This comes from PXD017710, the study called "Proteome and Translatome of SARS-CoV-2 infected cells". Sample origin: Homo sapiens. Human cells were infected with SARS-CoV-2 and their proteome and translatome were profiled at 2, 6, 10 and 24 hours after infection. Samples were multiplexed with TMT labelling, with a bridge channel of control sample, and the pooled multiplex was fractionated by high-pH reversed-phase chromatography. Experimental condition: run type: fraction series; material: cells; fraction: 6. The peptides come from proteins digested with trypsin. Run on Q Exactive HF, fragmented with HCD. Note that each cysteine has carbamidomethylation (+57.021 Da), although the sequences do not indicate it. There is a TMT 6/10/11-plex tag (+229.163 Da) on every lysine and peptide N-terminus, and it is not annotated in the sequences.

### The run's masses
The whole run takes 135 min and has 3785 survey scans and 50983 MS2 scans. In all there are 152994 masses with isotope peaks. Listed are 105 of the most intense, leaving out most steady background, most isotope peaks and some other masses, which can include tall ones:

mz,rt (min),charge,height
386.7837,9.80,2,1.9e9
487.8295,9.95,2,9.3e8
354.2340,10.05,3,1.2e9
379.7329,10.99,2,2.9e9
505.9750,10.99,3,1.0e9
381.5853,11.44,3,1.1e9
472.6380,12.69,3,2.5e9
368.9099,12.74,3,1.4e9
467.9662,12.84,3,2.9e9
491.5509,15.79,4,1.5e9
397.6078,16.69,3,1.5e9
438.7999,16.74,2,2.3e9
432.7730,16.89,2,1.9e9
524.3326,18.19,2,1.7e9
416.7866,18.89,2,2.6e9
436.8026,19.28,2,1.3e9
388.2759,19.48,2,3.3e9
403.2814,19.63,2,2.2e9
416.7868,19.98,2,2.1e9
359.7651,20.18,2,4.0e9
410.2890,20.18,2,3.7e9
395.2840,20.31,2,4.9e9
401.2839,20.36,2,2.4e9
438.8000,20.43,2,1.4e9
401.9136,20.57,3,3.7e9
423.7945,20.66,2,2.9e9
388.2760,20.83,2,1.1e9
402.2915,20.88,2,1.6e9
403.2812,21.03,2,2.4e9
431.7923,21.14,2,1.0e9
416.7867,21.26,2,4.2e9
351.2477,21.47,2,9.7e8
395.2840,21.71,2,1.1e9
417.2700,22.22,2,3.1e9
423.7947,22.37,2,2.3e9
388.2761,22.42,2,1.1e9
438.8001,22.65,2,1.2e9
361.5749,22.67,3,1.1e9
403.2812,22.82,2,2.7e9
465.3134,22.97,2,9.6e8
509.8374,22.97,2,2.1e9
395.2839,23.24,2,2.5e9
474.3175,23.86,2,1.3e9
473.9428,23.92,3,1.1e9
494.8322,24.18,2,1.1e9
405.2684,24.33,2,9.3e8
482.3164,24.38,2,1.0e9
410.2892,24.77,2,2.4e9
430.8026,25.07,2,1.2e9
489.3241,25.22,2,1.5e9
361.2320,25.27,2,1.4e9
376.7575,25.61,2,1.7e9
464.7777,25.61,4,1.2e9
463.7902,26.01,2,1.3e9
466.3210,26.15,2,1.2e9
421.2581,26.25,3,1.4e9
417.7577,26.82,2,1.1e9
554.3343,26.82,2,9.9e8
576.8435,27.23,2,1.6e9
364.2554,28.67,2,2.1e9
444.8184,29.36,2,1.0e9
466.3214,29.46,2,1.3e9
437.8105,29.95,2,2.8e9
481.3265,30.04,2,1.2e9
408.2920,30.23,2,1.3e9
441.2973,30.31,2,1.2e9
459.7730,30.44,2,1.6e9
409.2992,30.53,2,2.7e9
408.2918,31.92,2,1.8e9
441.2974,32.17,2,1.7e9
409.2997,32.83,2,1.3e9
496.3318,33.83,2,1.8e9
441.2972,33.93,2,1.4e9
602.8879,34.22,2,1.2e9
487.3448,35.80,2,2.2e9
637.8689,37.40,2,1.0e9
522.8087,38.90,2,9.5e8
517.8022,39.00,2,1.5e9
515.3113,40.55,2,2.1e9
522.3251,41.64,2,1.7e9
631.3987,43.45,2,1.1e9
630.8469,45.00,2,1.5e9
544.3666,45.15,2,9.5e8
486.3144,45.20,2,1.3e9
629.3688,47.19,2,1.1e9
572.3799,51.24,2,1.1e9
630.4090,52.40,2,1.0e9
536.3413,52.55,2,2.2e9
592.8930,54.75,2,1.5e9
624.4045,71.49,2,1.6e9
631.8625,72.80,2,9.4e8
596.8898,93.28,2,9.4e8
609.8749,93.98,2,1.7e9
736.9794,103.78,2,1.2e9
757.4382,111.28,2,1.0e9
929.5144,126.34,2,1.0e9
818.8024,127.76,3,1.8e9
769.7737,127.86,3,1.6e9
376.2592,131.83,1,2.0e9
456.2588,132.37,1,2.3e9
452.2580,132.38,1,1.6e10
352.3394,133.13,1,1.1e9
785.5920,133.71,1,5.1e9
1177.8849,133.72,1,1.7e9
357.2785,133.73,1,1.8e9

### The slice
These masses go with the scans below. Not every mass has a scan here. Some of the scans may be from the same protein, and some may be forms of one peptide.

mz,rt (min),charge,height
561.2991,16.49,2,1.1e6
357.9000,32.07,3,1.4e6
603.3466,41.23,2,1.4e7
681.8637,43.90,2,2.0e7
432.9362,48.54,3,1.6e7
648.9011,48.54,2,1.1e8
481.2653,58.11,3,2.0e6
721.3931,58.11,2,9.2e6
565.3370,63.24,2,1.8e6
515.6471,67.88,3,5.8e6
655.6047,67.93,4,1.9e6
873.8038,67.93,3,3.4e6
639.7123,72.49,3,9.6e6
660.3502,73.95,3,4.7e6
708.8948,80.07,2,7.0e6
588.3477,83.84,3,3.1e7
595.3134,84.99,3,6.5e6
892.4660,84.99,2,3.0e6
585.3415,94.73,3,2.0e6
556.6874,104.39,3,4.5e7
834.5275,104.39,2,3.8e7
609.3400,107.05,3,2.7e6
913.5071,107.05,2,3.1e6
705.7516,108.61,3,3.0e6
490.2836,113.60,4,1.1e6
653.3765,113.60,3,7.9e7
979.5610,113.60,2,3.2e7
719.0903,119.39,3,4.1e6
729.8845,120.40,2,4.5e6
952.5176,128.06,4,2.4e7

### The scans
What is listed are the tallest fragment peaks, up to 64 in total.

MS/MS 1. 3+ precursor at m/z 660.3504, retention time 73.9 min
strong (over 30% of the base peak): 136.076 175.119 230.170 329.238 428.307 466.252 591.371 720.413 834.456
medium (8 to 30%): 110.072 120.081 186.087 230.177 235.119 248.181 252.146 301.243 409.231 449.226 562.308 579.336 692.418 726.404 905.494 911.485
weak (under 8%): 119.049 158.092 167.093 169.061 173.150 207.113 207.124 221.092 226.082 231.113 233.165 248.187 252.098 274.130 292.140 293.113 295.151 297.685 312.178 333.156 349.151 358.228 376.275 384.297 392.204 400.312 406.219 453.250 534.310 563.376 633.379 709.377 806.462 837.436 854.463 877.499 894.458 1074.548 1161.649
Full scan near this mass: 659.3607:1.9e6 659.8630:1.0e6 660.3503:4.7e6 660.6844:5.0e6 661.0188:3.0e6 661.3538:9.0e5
Peak labels:
mz,ion
110.072,immonium H
120.081,immonium F
136.076,immonium Y
158.092,y1-NH3
175.119,y1
186.087,internal NA
207.124,internal PH-CO
221.092,internal YG
230.170,cleaved tag
235.119,internal PH
292.140,internal GPH
293.113,internal YE
295.151,y2-NH3
301.243,a1
312.178,y2
329.238,b1
333.156,internal GQF
349.151,internal NAY
392.204,y3-NH3
400.312,a2
409.231,y3
428.307,b2
449.226,y4-NH3
466.252,y4
562.308,y5-NH3
563.376,a3
579.336,y5
591.371,b3
692.418,a4
709.377,y6-NH3
720.413,b4
726.404,y6
806.462,a5
834.456,b5
837.436,y7-NH3
854.463,y7
877.499,a6
894.458,y8-NH3
905.494,b6
911.485,y8
1074.548,y9
Ranked matches:
* VVYENAYGQFIGPHR, 99%
Protein: Thioredoxin reductase 1, cytoplasmic (TXNRD1, Q16881)

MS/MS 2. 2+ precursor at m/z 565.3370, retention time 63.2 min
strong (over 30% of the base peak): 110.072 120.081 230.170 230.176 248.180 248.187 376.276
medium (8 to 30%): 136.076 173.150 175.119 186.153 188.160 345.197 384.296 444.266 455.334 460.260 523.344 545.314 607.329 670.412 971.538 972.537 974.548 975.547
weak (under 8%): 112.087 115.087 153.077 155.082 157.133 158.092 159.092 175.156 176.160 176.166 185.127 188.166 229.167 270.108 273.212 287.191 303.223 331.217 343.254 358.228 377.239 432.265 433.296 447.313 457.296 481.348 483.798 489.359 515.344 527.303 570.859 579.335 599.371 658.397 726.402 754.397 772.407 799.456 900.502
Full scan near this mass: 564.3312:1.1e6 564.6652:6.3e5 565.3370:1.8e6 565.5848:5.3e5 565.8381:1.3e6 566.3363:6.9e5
Peak labels:
mz,ion
112.087,immonium R-NH3
158.092,y1-NH3
175.119,y1
230.170,cleaved tag
287.191,b1
331.217,y2
358.228,b2
460.260,y3
599.371,b4
670.412,b5
799.456,b6
Ranked matches:
* GAQLAERR, 75%
Protein: Dynein heavy chain domain-containing protein 1 (DNHD1, Q96M86), if the peptide is right

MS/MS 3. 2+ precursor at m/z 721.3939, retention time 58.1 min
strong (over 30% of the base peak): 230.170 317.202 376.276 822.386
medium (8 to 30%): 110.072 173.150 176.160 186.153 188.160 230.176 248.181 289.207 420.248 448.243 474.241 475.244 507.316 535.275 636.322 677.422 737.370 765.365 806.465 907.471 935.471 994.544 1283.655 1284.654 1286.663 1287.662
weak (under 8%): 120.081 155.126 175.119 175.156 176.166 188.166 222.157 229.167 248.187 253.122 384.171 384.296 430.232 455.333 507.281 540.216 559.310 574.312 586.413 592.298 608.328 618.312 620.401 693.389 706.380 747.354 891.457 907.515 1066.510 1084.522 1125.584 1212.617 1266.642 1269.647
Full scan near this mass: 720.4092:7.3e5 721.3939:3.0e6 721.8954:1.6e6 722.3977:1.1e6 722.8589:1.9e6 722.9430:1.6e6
Peak labels:
mz,ion
230.170,cleaved tag
289.207,a1
317.202,b1
376.276,y1
420.248,a2
430.232,b2-H2O
448.243,b2
507.281,a3
507.316,y2
535.275,b3
608.328,a4
618.312,b4-H2O
620.401,y3
636.322,b4
677.422,y4
737.370,a5
747.354,b5-H2O
765.365,b5
806.465,y5
822.386,b6
907.471,a7
907.515,y6
935.471,b7
994.544,y7
1066.510,b8
1125.584,y8
Ranked matches:
* SMSTEGLMK, 99%
Protein: Citrate synthase, mitochondrial (CS, O75390)

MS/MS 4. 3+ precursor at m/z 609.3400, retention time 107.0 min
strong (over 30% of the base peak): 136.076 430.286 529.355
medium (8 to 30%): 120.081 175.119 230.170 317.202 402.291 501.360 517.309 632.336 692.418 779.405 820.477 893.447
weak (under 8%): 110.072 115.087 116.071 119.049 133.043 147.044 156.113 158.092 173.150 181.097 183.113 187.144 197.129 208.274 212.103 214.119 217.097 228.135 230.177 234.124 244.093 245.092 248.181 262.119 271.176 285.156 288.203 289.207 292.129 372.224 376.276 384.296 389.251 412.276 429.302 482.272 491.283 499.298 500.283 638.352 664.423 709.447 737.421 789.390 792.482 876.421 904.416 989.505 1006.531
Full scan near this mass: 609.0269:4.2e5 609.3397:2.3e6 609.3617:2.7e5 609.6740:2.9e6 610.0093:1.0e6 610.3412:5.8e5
Peak labels:
mz,ion
120.081,immonium F
136.076,immonium Y
158.092,y1-NH3
175.119,y1
228.135,internal LN
230.170,cleaved tag
234.124,internal NF-CO
244.093,internal DQ
262.119,internal NF
271.176,y2-NH3
288.203,y2
289.207,a1
292.129,internal YQ
317.202,b1
372.224,y3-NH3
389.251,y3
402.291,a2
412.276,b2-H2O
430.286,b2
499.298,y4-H2O
500.283,y4-NH3
501.360,a3
517.309,y4
529.355,b3
632.336,y5
664.423,a4
692.418,b4
779.405,y6
792.482,a5
820.477,b5
876.421,y7-NH3
893.447,y7
989.505,y8-NH3
1006.531,y8
Ranked matches:
* SLVYQLNFDQTLR, 99%
Protein: Alpha-1,6-mannosyl-glycoprotein 2-beta-N-acetylglucosaminyltransferase (MGAT2, Q10469)

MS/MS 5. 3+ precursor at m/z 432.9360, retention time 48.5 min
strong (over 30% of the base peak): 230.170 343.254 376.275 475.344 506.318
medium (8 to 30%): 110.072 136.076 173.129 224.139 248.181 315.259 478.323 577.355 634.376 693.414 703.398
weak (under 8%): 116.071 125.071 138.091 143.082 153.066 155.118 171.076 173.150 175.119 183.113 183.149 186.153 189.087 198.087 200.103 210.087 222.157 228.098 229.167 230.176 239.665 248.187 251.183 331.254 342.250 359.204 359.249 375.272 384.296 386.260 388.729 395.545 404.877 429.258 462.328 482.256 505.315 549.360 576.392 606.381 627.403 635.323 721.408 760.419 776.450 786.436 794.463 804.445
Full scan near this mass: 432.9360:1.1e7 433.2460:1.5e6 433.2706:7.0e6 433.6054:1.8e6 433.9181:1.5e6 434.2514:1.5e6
Peak labels:
mz,ion
136.076,immonium Y
171.076,internal ST-H2O
189.087,internal ST
230.170,cleaved tag
315.259,a1
343.254,b1
359.249,y1-NH3
376.275,y1
475.344,y2
478.323,a2
506.318,b2
549.360,a3
576.392,y3
577.355,b3
606.381,a4
634.376,b4
693.414,a5
703.398,b5-H2O
721.408,b5
804.445,b6-H2O
Ranked matches:
* LYAGSTVK, 99%
Protein: Thioredoxin reductase 1, cytoplasmic (TXNRD1, Q16881)

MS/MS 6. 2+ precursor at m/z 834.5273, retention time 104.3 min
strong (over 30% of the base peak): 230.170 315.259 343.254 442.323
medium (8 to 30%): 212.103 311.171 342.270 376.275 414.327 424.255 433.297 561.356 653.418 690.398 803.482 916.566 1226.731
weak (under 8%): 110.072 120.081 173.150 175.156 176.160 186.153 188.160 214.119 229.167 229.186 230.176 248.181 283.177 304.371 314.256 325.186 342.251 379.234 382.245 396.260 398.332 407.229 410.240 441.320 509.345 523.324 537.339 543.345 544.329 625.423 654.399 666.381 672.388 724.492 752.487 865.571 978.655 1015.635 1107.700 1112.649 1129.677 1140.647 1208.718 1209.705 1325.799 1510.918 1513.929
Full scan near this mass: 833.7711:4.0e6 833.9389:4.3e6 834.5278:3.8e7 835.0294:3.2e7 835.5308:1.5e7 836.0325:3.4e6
Peak labels:
mz,ion
212.103,internal PN
214.119,internal NV
230.170,cleaved tag
311.171,internal VPN
315.259,a1
343.254,b1
376.275,y1
410.240,internal VPNV
414.327,a2
424.255,internal PNVL
433.297,y2
442.323,b2
537.339,internal PNVLL
543.345,y3-H2O
544.329,y3-NH3
561.356,y3
625.423,a4
653.418,b4
654.399,y10-H2O++
666.381,internal PNVLLE
672.388,y4-H2O
690.398,y4
724.492,a5
752.487,b5
803.482,y5
865.571,b6
916.566,y6
978.655,b7
1015.635,y7
1107.700,b8
1112.649,y8-NH3
1129.677,y8
1208.718,y9-H2O
1209.705,y9-NH3
1226.731,y9
1325.799,y10
Ranked matches:
* IVPNVLLEQGK, 99%
Protein: Citrate synthase, mitochondrial (CS, O75390)

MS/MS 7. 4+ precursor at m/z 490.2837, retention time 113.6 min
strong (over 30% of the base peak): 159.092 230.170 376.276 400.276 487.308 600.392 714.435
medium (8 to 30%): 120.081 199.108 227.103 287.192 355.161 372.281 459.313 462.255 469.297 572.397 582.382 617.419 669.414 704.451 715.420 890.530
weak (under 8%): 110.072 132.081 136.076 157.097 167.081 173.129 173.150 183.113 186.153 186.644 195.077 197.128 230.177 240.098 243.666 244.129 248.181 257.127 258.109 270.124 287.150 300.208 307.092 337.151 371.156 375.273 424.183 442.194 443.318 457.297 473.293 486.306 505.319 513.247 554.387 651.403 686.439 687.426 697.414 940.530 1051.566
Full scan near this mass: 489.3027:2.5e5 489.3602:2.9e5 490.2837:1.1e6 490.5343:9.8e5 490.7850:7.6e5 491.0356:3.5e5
Peak labels:
mz,ion
159.092,immonium W
199.108,internal PE-CO
227.103,internal PE
230.170,cleaved tag
240.098,internal EQ-H2O
258.109,internal EQ
287.192,b1
337.151,internal PEQ-H2O
355.161,internal PEQ
372.281,a2
376.276,y1
400.276,b2
459.313,a3
469.297,b3-H2O
487.308,b3
572.397,a4
582.382,b4-H2O
600.392,b4
617.419,y3
686.439,y4-H2O
687.426,y4-NH3
697.414,b5-NH3
704.451,y4
714.435,b5
890.530,y5
940.530,b7
1051.566,b8-NH3
Ranked matches:
* GISLNPEQWSQLK, 99%
Protein: Activated RNA polymerase II transcriptional coactivator p15 (SUB1, P53999)

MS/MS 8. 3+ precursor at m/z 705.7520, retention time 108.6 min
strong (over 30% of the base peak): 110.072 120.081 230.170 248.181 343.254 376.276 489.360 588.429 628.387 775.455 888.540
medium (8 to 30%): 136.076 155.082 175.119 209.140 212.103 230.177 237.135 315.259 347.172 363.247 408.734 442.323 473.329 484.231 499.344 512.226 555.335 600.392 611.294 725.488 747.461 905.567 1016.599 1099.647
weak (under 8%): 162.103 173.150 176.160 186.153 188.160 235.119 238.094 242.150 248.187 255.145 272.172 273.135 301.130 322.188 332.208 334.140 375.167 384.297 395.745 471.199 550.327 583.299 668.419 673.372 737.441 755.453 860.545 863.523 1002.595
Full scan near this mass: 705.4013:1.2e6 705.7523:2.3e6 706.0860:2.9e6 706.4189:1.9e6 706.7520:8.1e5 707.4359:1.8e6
Peak labels:
mz,ion
110.072,immonium H
120.081,immonium F
136.076,immonium Y
155.082,internal PG
209.140,internal HV-CO
212.103,internal PGG
230.170,cleaved tag
237.135,internal HV
242.150,internal LQ
273.135,internal YH-CO
301.130,internal YH
315.259,a1
334.140,internal GEF
343.254,b1
363.247,y4++
375.167,internal PGGY
376.276,y1
442.323,b2
489.360,y2
499.344,b3
512.226,internal PGGYH
550.327,y8++
588.429,y3
600.392,a4
611.294,internal PGGYHV
628.387,b4
725.488,y4
747.461,a5
775.455,b5
860.545,a6
888.540,b6
1002.595,y7
1016.599,b7
1099.647,y8
Ranked matches:
* IVGEFLQPGGYHVLK, 99%
Protein: Squalene monooxygenase (SQLE, Q14534)

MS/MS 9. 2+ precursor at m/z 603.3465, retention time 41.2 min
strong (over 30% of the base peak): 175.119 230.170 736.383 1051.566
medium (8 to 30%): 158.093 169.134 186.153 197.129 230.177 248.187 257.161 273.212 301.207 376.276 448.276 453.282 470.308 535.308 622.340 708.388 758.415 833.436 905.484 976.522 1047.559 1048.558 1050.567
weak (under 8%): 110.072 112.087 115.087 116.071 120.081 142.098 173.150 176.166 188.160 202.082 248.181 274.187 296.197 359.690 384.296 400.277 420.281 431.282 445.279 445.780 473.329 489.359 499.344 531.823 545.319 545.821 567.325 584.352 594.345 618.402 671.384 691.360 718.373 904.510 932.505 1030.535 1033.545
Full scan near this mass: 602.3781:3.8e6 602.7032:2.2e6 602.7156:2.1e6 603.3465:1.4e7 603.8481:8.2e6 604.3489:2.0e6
Peak labels:
mz,ion
112.087,immonium R-NH3
120.081,immonium F
158.093,y1-NH3
169.134,internal PV-CO
175.119,y1
197.129,internal PV
202.082,internal SN
230.170,cleaved tag
257.161,y2-NH3
273.212,a1
274.187,y2
296.197,internal PVV
301.207,b1
420.281,a2
448.276,b2
453.282,y4-NH3
470.308,y4
535.308,b3
567.325,y5-NH3
584.352,y5
594.345,precursor-H2O++
622.340,b4
671.384,y6
708.388,a5
718.373,b5-H2O
736.383,b5
758.415,y7
833.436,b6
904.510,a7
905.484,y8
932.505,b7
Ranked matches:
* AFSSNPVVR, 99%
Protein: Nuclear cap-binding protein subunit 3 (NCBP3, Q53F19)

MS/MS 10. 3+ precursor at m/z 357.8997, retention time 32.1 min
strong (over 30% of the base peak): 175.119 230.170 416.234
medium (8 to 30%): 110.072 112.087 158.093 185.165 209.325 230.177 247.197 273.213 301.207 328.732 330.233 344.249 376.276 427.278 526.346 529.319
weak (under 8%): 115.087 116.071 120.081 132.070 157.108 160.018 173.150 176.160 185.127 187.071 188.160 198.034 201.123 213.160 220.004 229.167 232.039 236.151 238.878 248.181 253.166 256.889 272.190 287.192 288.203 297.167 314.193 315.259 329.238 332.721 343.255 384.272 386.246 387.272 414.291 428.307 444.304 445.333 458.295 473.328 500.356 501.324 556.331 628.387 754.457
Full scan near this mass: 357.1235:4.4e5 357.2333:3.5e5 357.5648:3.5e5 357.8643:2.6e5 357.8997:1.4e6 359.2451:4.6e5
Peak labels:
mz,ion
112.087,immonium R-NH3
157.108,y1-H2O
158.093,y1-NH3
175.119,y1
185.165,internal IV-CO
213.160,internal IV
230.170,cleaved tag
272.190,y4++
273.213,a1
301.207,b1
314.193,y2-NH3
328.732,y5++
386.246,y6++
416.234,b2
427.278,y3-NH3
444.304,y3
501.324,a3
526.346,y4-NH3
529.319,b3
628.387,b4
754.457,y6-NH3
Ranked matches:
* ADIVLRR, 99%
Protein: CCAAT/enhancer-binding protein zeta (CEBPZ, Q03701)

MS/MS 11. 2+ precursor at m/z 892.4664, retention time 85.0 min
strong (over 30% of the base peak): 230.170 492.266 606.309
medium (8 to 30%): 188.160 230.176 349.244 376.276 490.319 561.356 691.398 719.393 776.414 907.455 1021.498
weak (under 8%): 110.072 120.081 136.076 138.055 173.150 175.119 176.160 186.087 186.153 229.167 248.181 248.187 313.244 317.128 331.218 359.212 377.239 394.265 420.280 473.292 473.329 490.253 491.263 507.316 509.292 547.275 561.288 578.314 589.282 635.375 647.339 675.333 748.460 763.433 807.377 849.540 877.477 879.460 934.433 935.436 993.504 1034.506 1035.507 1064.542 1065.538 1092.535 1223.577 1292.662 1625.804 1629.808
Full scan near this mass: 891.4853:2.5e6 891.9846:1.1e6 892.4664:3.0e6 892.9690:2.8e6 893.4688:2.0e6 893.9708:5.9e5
Peak labels:
mz,ion
120.081,immonium F
186.087,internal NA
230.170,cleaved tag
317.128,internal MNA
349.244,a1
376.276,y1
377.239,b1
473.292,y2-NH3
490.319,y2
492.266,b2
561.356,y3
578.314,a3
589.282,b3-NH3
606.309,b3
691.398,a4
719.393,b4
763.433,y5
776.414,b5
877.477,y6
879.460,a6
907.455,b6
993.504,a7
1021.498,b7
1064.542,a8
1065.538,y8
1092.535,b8
1223.577,b9
1292.662,y10
Ranked matches:
* FDNIGMNAMANK, 99%
Protein: CCAAT/enhancer-binding protein zeta (CEBPZ, Q03701)

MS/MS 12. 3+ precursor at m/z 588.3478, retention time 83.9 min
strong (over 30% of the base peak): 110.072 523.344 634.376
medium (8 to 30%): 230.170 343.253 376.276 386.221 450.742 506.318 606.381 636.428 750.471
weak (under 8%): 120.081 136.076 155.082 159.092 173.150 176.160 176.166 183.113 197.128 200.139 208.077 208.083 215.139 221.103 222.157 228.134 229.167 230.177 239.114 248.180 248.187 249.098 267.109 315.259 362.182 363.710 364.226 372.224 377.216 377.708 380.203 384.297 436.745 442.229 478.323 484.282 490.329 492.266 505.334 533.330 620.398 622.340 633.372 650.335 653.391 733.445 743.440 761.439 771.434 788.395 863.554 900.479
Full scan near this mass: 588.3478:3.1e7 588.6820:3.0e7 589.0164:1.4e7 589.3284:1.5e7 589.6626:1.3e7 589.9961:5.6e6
Peak labels:
mz,ion
110.072,immonium H
120.081,immonium F
136.076,immonium Y
200.139,internal IN-CO
228.134,internal IN
230.170,cleaved tag
239.114,internal HE-CO
249.098,internal HE-H2O
267.109,internal HE
315.259,a1
343.253,b1
376.276,y1
377.216,b4-H2O++
377.708,b4-NH3++
386.221,b4++
442.229,b5-NH3++
450.742,b5++
478.323,a2
505.334,y2-H2O
506.318,b2
523.344,y2
606.381,a3
634.376,b3
636.428,y3
733.445,y4-NH3
743.440,a4
750.471,y4
771.434,b4
863.554,y5
900.479,b5
Ranked matches:
* LYQHEINLFK, 99%
Protein: CCAAT/enhancer-binding protein zeta (CEBPZ, Q03701)

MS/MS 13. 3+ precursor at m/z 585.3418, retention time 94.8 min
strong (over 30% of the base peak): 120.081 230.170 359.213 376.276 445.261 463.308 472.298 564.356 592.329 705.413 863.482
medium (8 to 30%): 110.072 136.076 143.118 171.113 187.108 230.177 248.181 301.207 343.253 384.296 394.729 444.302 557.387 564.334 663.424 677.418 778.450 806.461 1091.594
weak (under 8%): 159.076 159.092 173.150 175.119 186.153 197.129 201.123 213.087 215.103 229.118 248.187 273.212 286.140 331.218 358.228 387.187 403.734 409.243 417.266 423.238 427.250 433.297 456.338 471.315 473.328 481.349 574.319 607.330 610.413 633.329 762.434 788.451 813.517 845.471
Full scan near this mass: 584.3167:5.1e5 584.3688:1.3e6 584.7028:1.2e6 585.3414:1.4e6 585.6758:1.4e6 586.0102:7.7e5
Peak labels:
mz,ion
120.081,immonium F
143.118,internal GI-CO
159.076,internal TG
171.113,internal GI
187.108,internal DV-CO
201.123,internal VT
215.103,internal DV
229.118,internal ID
230.170,cleaved tag
273.212,a1
286.140,internal GID
301.207,b1
358.228,b2
376.276,y1
387.187,internal TGID
417.266,a3
427.250,b3-H2O
445.261,b3
463.308,y2
564.334,a4
564.356,y3
574.319,b4-H2O
592.329,b4
663.424,y4
677.418,a5
705.413,b5
778.450,y5
788.451,b6-H2O
806.461,b6
845.471,b7-H2O
863.482,b7
1091.594,b9
Ranked matches:
* AGSFITGIDVTSK, 99%
Protein: Nuclear cap-binding protein subunit 3 (NCBP3, Q53F19)

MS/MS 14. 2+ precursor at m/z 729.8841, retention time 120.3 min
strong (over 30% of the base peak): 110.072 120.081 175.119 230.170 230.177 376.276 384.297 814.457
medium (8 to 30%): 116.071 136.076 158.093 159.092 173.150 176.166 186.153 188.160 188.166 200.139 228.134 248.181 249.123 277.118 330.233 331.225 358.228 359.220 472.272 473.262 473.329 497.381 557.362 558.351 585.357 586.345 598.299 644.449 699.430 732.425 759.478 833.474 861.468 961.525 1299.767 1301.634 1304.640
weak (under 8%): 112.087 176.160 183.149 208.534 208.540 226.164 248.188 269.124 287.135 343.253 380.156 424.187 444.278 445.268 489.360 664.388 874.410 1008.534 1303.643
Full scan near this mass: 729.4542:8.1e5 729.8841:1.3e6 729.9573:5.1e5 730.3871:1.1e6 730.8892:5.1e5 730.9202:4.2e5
Peak labels:
mz,ion
112.087,immonium R-NH3
120.081,immonium F
158.093,y1-NH3
175.119,y1
230.170,cleaved tag
287.135,y2-NH3
330.233,a1
358.228,b1
424.187,internal FEF
444.278,a2
472.272,b2
557.362,a3
585.357,b3
598.299,y4
732.425,b4
833.474,a5
861.468,b5
874.410,y6
1008.534,b6
Ranked matches:
* QNIFEFFER, 99%
Protein: CCAAT/enhancer-binding protein zeta (CEBPZ, Q03701)

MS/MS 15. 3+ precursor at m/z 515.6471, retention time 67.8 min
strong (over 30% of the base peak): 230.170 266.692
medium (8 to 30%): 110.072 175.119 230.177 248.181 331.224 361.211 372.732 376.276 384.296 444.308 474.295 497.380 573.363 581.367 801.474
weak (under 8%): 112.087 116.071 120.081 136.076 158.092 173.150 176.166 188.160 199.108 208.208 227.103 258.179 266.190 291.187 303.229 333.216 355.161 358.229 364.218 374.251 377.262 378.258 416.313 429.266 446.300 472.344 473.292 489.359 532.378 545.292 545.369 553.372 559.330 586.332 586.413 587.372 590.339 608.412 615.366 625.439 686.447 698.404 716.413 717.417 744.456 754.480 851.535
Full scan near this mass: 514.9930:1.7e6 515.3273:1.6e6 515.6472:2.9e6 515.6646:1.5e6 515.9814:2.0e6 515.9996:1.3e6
Peak labels:
mz,ion
112.087,immonium R-NH3
158.092,y1-NH3
175.119,y1
230.170,cleaved tag
258.179,y2-NH3++
266.692,y2++
333.216,a1
361.211,b1
364.218,y4-NH3++
372.732,y4++
446.300,a2
473.292,internal DK
474.295,b2
532.378,y2
545.369,a3
573.363,b3
686.447,b4
744.456,y4
801.474,b5
Ranked matches:
* MLVIDPDKR, 99%
Protein: Mitogen-activated protein kinase 9 (MAPK9, P45984)

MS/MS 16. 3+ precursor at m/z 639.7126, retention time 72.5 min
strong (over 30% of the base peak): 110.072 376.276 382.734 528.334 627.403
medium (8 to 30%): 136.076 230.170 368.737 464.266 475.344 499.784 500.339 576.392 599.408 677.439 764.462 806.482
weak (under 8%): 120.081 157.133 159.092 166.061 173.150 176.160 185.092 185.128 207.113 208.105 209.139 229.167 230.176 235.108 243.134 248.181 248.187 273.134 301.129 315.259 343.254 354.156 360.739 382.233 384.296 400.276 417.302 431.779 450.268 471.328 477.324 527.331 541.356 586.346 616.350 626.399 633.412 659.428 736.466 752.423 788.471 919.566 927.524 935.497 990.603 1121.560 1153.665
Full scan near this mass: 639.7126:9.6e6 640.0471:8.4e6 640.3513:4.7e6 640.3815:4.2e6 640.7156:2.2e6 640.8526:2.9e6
Peak labels:
mz,ion
110.072,immonium H
136.076,immonium Y
157.133,internal AL-CO
185.128,internal AL
207.113,internal YA-CO
230.170,cleaved tag
235.108,internal YA
243.134,internal LE
273.134,internal HY-CO
301.129,internal HY
315.259,a1
343.254,b1
376.276,y1
382.734,b5++
400.276,b2
464.266,b6++
475.344,y2
499.784,b7++
500.339,a3
528.334,b3
576.392,y3
599.408,a4
627.403,b4
659.428,y4-H2O
677.439,y4
736.466,a5
764.462,b5
788.471,y5-H2O
806.482,y5
919.566,y6
927.524,b6
990.603,y7
1153.665,y8
Ranked matches:
* IGQVHYALETTVK, 99%
Protein: Leucyl-cystinyl aminopeptidase (LNPEP, Q9UIQ6)

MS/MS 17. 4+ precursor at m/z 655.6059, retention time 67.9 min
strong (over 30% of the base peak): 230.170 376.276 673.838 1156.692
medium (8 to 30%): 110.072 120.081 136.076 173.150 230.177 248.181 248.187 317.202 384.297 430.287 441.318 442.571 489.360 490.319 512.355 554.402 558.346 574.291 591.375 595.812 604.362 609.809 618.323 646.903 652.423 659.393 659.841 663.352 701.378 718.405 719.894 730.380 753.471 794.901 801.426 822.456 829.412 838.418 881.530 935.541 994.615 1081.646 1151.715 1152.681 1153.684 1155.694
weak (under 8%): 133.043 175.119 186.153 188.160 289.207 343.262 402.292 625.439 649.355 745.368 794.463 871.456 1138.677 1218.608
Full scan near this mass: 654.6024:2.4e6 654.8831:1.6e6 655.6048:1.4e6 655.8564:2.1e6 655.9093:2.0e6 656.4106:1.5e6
Peak labels:
mz,ion
133.043,immonium C(cam)
230.170,cleaved tag
376.276,y1
490.319,y2
574.291,b8++
604.362,y3
609.809,b9++
673.838,b10++
701.378,y4-NH3
718.405,y4
730.380,b11++
794.901,b12++
829.412,b13-H2O++
838.418,b13++
1218.608,b9
Ranked matches:
* TCRPSTQSAQIESLLNNNK, 99%
Protein: Alpha-1,6-mannosyl-glycoprotein 2-beta-N-acetylglucosaminyltransferase (MGAT2, Q10469)
Likely co-fragmented peptide: SLQTYLK/2 at m/z 655.91, with b2 430.287, y2 489.360, b3 558.346, y3 652.423, b4 659.393, y4 753.471, b5 822.456, y5 881.530, b6 935.541, y6 994.615

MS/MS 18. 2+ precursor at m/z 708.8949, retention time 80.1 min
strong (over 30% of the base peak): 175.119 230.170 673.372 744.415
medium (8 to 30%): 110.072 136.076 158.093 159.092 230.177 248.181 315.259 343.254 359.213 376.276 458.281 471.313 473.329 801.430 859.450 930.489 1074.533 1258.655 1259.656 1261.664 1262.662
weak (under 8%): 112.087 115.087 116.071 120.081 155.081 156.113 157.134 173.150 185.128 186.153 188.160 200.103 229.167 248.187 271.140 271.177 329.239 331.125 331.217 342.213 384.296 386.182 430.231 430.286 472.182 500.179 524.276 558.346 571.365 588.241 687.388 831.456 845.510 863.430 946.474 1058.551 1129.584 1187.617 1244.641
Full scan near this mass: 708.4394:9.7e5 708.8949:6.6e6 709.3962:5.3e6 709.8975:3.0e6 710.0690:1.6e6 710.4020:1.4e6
Peak labels:
mz,ion
112.087,immonium R-NH3
157.134,internal AL-CO
158.093,y1-NH3
159.092,immonium W
175.119,y1
185.128,internal AL
200.103,internal AQ
230.170,cleaved tag
271.140,internal AQA
271.177,y2-NH3
315.259,a1
331.125,internal QSD
342.213,y3-NH3
343.254,b1
386.182,internal WAQ
471.313,b2
558.346,b3
673.372,b4
744.415,y6
831.456,a5
859.450,b5
930.489,b6
946.474,y8
1058.551,b7
1074.533,y9
1129.584,b8
Ranked matches:
* IQSDWAQALR, 99%
Protein: Proteasomal ATPase-associated factor 1 (PAAF1, Q9BRP4)

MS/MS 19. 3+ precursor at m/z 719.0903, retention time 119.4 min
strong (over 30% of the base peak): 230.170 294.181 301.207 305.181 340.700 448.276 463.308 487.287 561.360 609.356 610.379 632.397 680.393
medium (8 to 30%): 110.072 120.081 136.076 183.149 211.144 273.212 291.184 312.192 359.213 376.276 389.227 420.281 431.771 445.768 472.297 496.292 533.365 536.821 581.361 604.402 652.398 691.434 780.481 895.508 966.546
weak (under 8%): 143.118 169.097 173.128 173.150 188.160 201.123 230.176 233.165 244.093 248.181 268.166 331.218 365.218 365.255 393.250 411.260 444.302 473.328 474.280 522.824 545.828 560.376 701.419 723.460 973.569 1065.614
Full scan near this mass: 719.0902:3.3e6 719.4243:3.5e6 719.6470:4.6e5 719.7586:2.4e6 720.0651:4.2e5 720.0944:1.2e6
Peak labels:
mz,ion
110.072,immonium H
120.081,immonium F
169.097,internal AP
173.128,internal TV-CO
183.149,internal PL-CO
201.123,internal TV
211.144,internal PL
230.170,cleaved tag
244.093,internal ADG
294.181,internal PLT-H2O
305.181,b3++
312.192,internal PLT
331.218,a1
340.700,b4++
359.213,b1
376.276,y1
389.227,b5++
411.260,internal PLTV
444.302,a2
445.768,b6++
463.308,y2
472.297,b2
487.287,b7-H2O++
496.292,b7++
536.821,b8-H2O++
545.828,b8++
581.361,a3
609.356,b3
610.379,y3
652.398,a4
680.393,b4
723.460,y4
780.481,y5
895.508,y6
966.546,y7
973.569,b7-H2O
1065.614,y8
Ranked matches:
* ELHAPLTVVADGLFSK, 99%
Protein: Squalene monooxygenase (SQLE, Q14534)

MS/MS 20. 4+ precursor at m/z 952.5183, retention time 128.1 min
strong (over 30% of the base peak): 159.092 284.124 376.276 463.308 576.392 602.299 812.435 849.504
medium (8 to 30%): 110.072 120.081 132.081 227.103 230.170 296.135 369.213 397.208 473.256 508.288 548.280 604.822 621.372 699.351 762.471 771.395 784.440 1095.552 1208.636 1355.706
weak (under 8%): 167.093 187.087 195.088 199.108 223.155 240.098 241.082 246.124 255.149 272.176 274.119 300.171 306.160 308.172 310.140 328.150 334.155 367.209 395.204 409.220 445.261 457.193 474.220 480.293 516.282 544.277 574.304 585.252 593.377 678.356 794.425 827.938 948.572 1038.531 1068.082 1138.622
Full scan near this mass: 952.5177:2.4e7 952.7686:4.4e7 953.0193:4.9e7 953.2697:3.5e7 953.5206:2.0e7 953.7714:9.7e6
Peak labels:
mz,ion
110.072,immonium H
120.081,immonium F
159.092,immonium W
167.093,internal GH-CO
195.088,internal GH
199.108,internal PT
223.155,y2-H2O++
227.103,internal EP
230.170,cleaved tag
246.124,internal SW-CO
272.176,internal WL-CO
274.119,internal SW
284.124,internal PEG
296.135,internal TGH
300.171,internal WL
306.160,internal FW-CO
308.172,internal GHI
310.140,internal PTE-H2O
328.150,internal PTE
334.155,internal FW
376.276,y1
395.204,internal VTGH
397.208,internal LPEG
409.220,internal TGHI
445.261,a3
457.193,internal PTEE
463.308,y2
473.256,b3
544.277,internal PEGLF
574.304,a4
576.392,y3
585.252,internal PTEEQ
602.299,b4
699.351,b5
762.471,y4
784.440,a6
794.425,b6-H2O
812.435,b6
849.504,y5
948.572,y6
1038.531,b8
1068.082,y17-H2O++
1095.552,b9
1208.636,b10
1355.706,b11
Ranked matches:
* GGEEPLPEGLFWLLVTGHIPTEEQVSWLSK, 90%
Protein: Citrate synthase, mitochondrial (CS, O75390)

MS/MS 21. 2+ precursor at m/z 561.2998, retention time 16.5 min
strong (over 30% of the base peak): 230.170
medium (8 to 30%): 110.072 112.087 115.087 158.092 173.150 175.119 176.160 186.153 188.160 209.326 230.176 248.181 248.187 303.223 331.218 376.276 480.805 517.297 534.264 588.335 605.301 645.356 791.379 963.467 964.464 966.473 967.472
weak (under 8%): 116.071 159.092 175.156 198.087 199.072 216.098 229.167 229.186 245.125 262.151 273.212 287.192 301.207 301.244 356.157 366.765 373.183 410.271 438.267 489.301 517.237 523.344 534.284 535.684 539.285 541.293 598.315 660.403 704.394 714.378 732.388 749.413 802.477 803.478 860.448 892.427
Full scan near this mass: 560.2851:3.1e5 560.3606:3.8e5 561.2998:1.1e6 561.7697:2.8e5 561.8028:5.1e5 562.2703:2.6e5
Peak labels:
mz,ion
112.087,immonium R-NH3
158.092,y1-NH3
159.092,immonium W
175.119,y1
198.087,internal AGS-H2O
216.098,internal AGS
230.170,cleaved tag
245.125,y2-NH3
262.151,y2
303.223,a1
331.218,b1
373.183,y3-NH3
489.301,a2
517.237,y5-NH3
517.297,b2
534.264,y5
588.335,b3
605.301,y6
645.356,b4
704.394,a5
714.378,b5-H2O
732.388,b5
791.379,y7
860.448,b6
Ranked matches:
* TWAGSQSR, 99%
Protein: rRNA methyltransferase 2, mitochondrial (MRM2, Q9UI43)

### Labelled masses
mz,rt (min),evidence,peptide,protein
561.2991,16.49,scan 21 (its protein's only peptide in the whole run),TWAGSQSR,MRM2 (rests on one peptide)
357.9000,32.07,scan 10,ADIVLRR,CEBPZ
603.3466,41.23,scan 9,AFSSNPVVR,NCBP3
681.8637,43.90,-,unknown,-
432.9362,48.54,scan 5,LYAGSTVK,TXNRD1
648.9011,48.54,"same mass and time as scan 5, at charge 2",LYAGSTVK,TXNRD1
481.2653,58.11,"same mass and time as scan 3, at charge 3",SMSTEGLMK,CS
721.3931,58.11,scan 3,SMSTEGLMK,CS
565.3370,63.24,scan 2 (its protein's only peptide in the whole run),GAQLAERR (uncertain),"DNHD1, if the peptide is right (rests on one peptide)"
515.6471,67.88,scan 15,MLVIDPDKR,MAPK9
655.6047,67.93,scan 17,TCRPSTQSAQIESLLNNNK,MGAT2
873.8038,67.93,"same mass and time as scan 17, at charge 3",TCRPSTQSAQIESLLNNNK,MGAT2
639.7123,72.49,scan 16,IGQVHYALETTVK,LNPEP
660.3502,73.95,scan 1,VVYENAYGQFIGPHR,TXNRD1
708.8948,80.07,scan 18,IQSDWAQALR,PAAF1
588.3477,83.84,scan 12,LYQHEINLFK,CEBPZ
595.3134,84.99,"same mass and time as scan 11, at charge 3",FDNIGMNAMANK,CEBPZ
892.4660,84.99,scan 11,FDNIGMNAMANK,CEBPZ
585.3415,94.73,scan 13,AGSFITGIDVTSK,NCBP3
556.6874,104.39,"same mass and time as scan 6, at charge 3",IVPNVLLEQGK,CS
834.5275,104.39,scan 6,IVPNVLLEQGK,CS
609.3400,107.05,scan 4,SLVYQLNFDQTLR,MGAT2
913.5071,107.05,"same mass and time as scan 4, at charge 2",SLVYQLNFDQTLR,MGAT2
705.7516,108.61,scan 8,IVGEFLQPGGYHVLK,SQLE
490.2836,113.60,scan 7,GISLNPEQWSQLK,SUB1
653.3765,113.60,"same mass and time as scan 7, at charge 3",GISLNPEQWSQLK,SUB1
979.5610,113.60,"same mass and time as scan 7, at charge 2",GISLNPEQWSQLK,SUB1
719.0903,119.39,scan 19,ELHAPLTVVADGLFSK,SQLE
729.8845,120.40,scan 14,QNIFEFFER,CEBPZ
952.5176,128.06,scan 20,GGEEPLPEGLFWLLVTGHIPTEEQVSWLSK,CS

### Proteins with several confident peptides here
- Scans 1 and 5: 2 peptides of Thioredoxin reductase 1, cytoplasmic (TXNRD1, Q16881). These scans cover residues 275-289 and 507-514 of its 649 residues.
- Scans 3, 6 and 20: 3 peptides of Citrate synthase, mitochondrial (CS, O75390). These scans cover residues 110-139, 383-393 and 451-459 of its 466 residues.
- Scans 4 and 17: 2 peptides of Alpha-1,6-mannosyl-glycoprotein 2-beta-N-acetylglucosaminyltransferase (MGAT2, Q10469). These scans cover residues 93-105 and 385-403 of its 447 residues.
- Scans 8 and 19: 2 peptides of Squalene monooxygenase (SQLE, Q14534). These scans cover residues 162-176 and 275-290 of its 574 residues.
- Scans 9 and 13: 2 peptides of Nuclear cap-binding protein subunit 3 (NCBP3, Q53F19). These scans cover residues 71-83 and 504-512 of its 620 residues.
- Scans 10, 11, 12 and 14: 4 peptides of CCAAT/enhancer-binding protein zeta (CEBPZ, Q03701). These scans cover residues 164-172, 212-221, 576-582 and 994-1005 of its 1054 residues.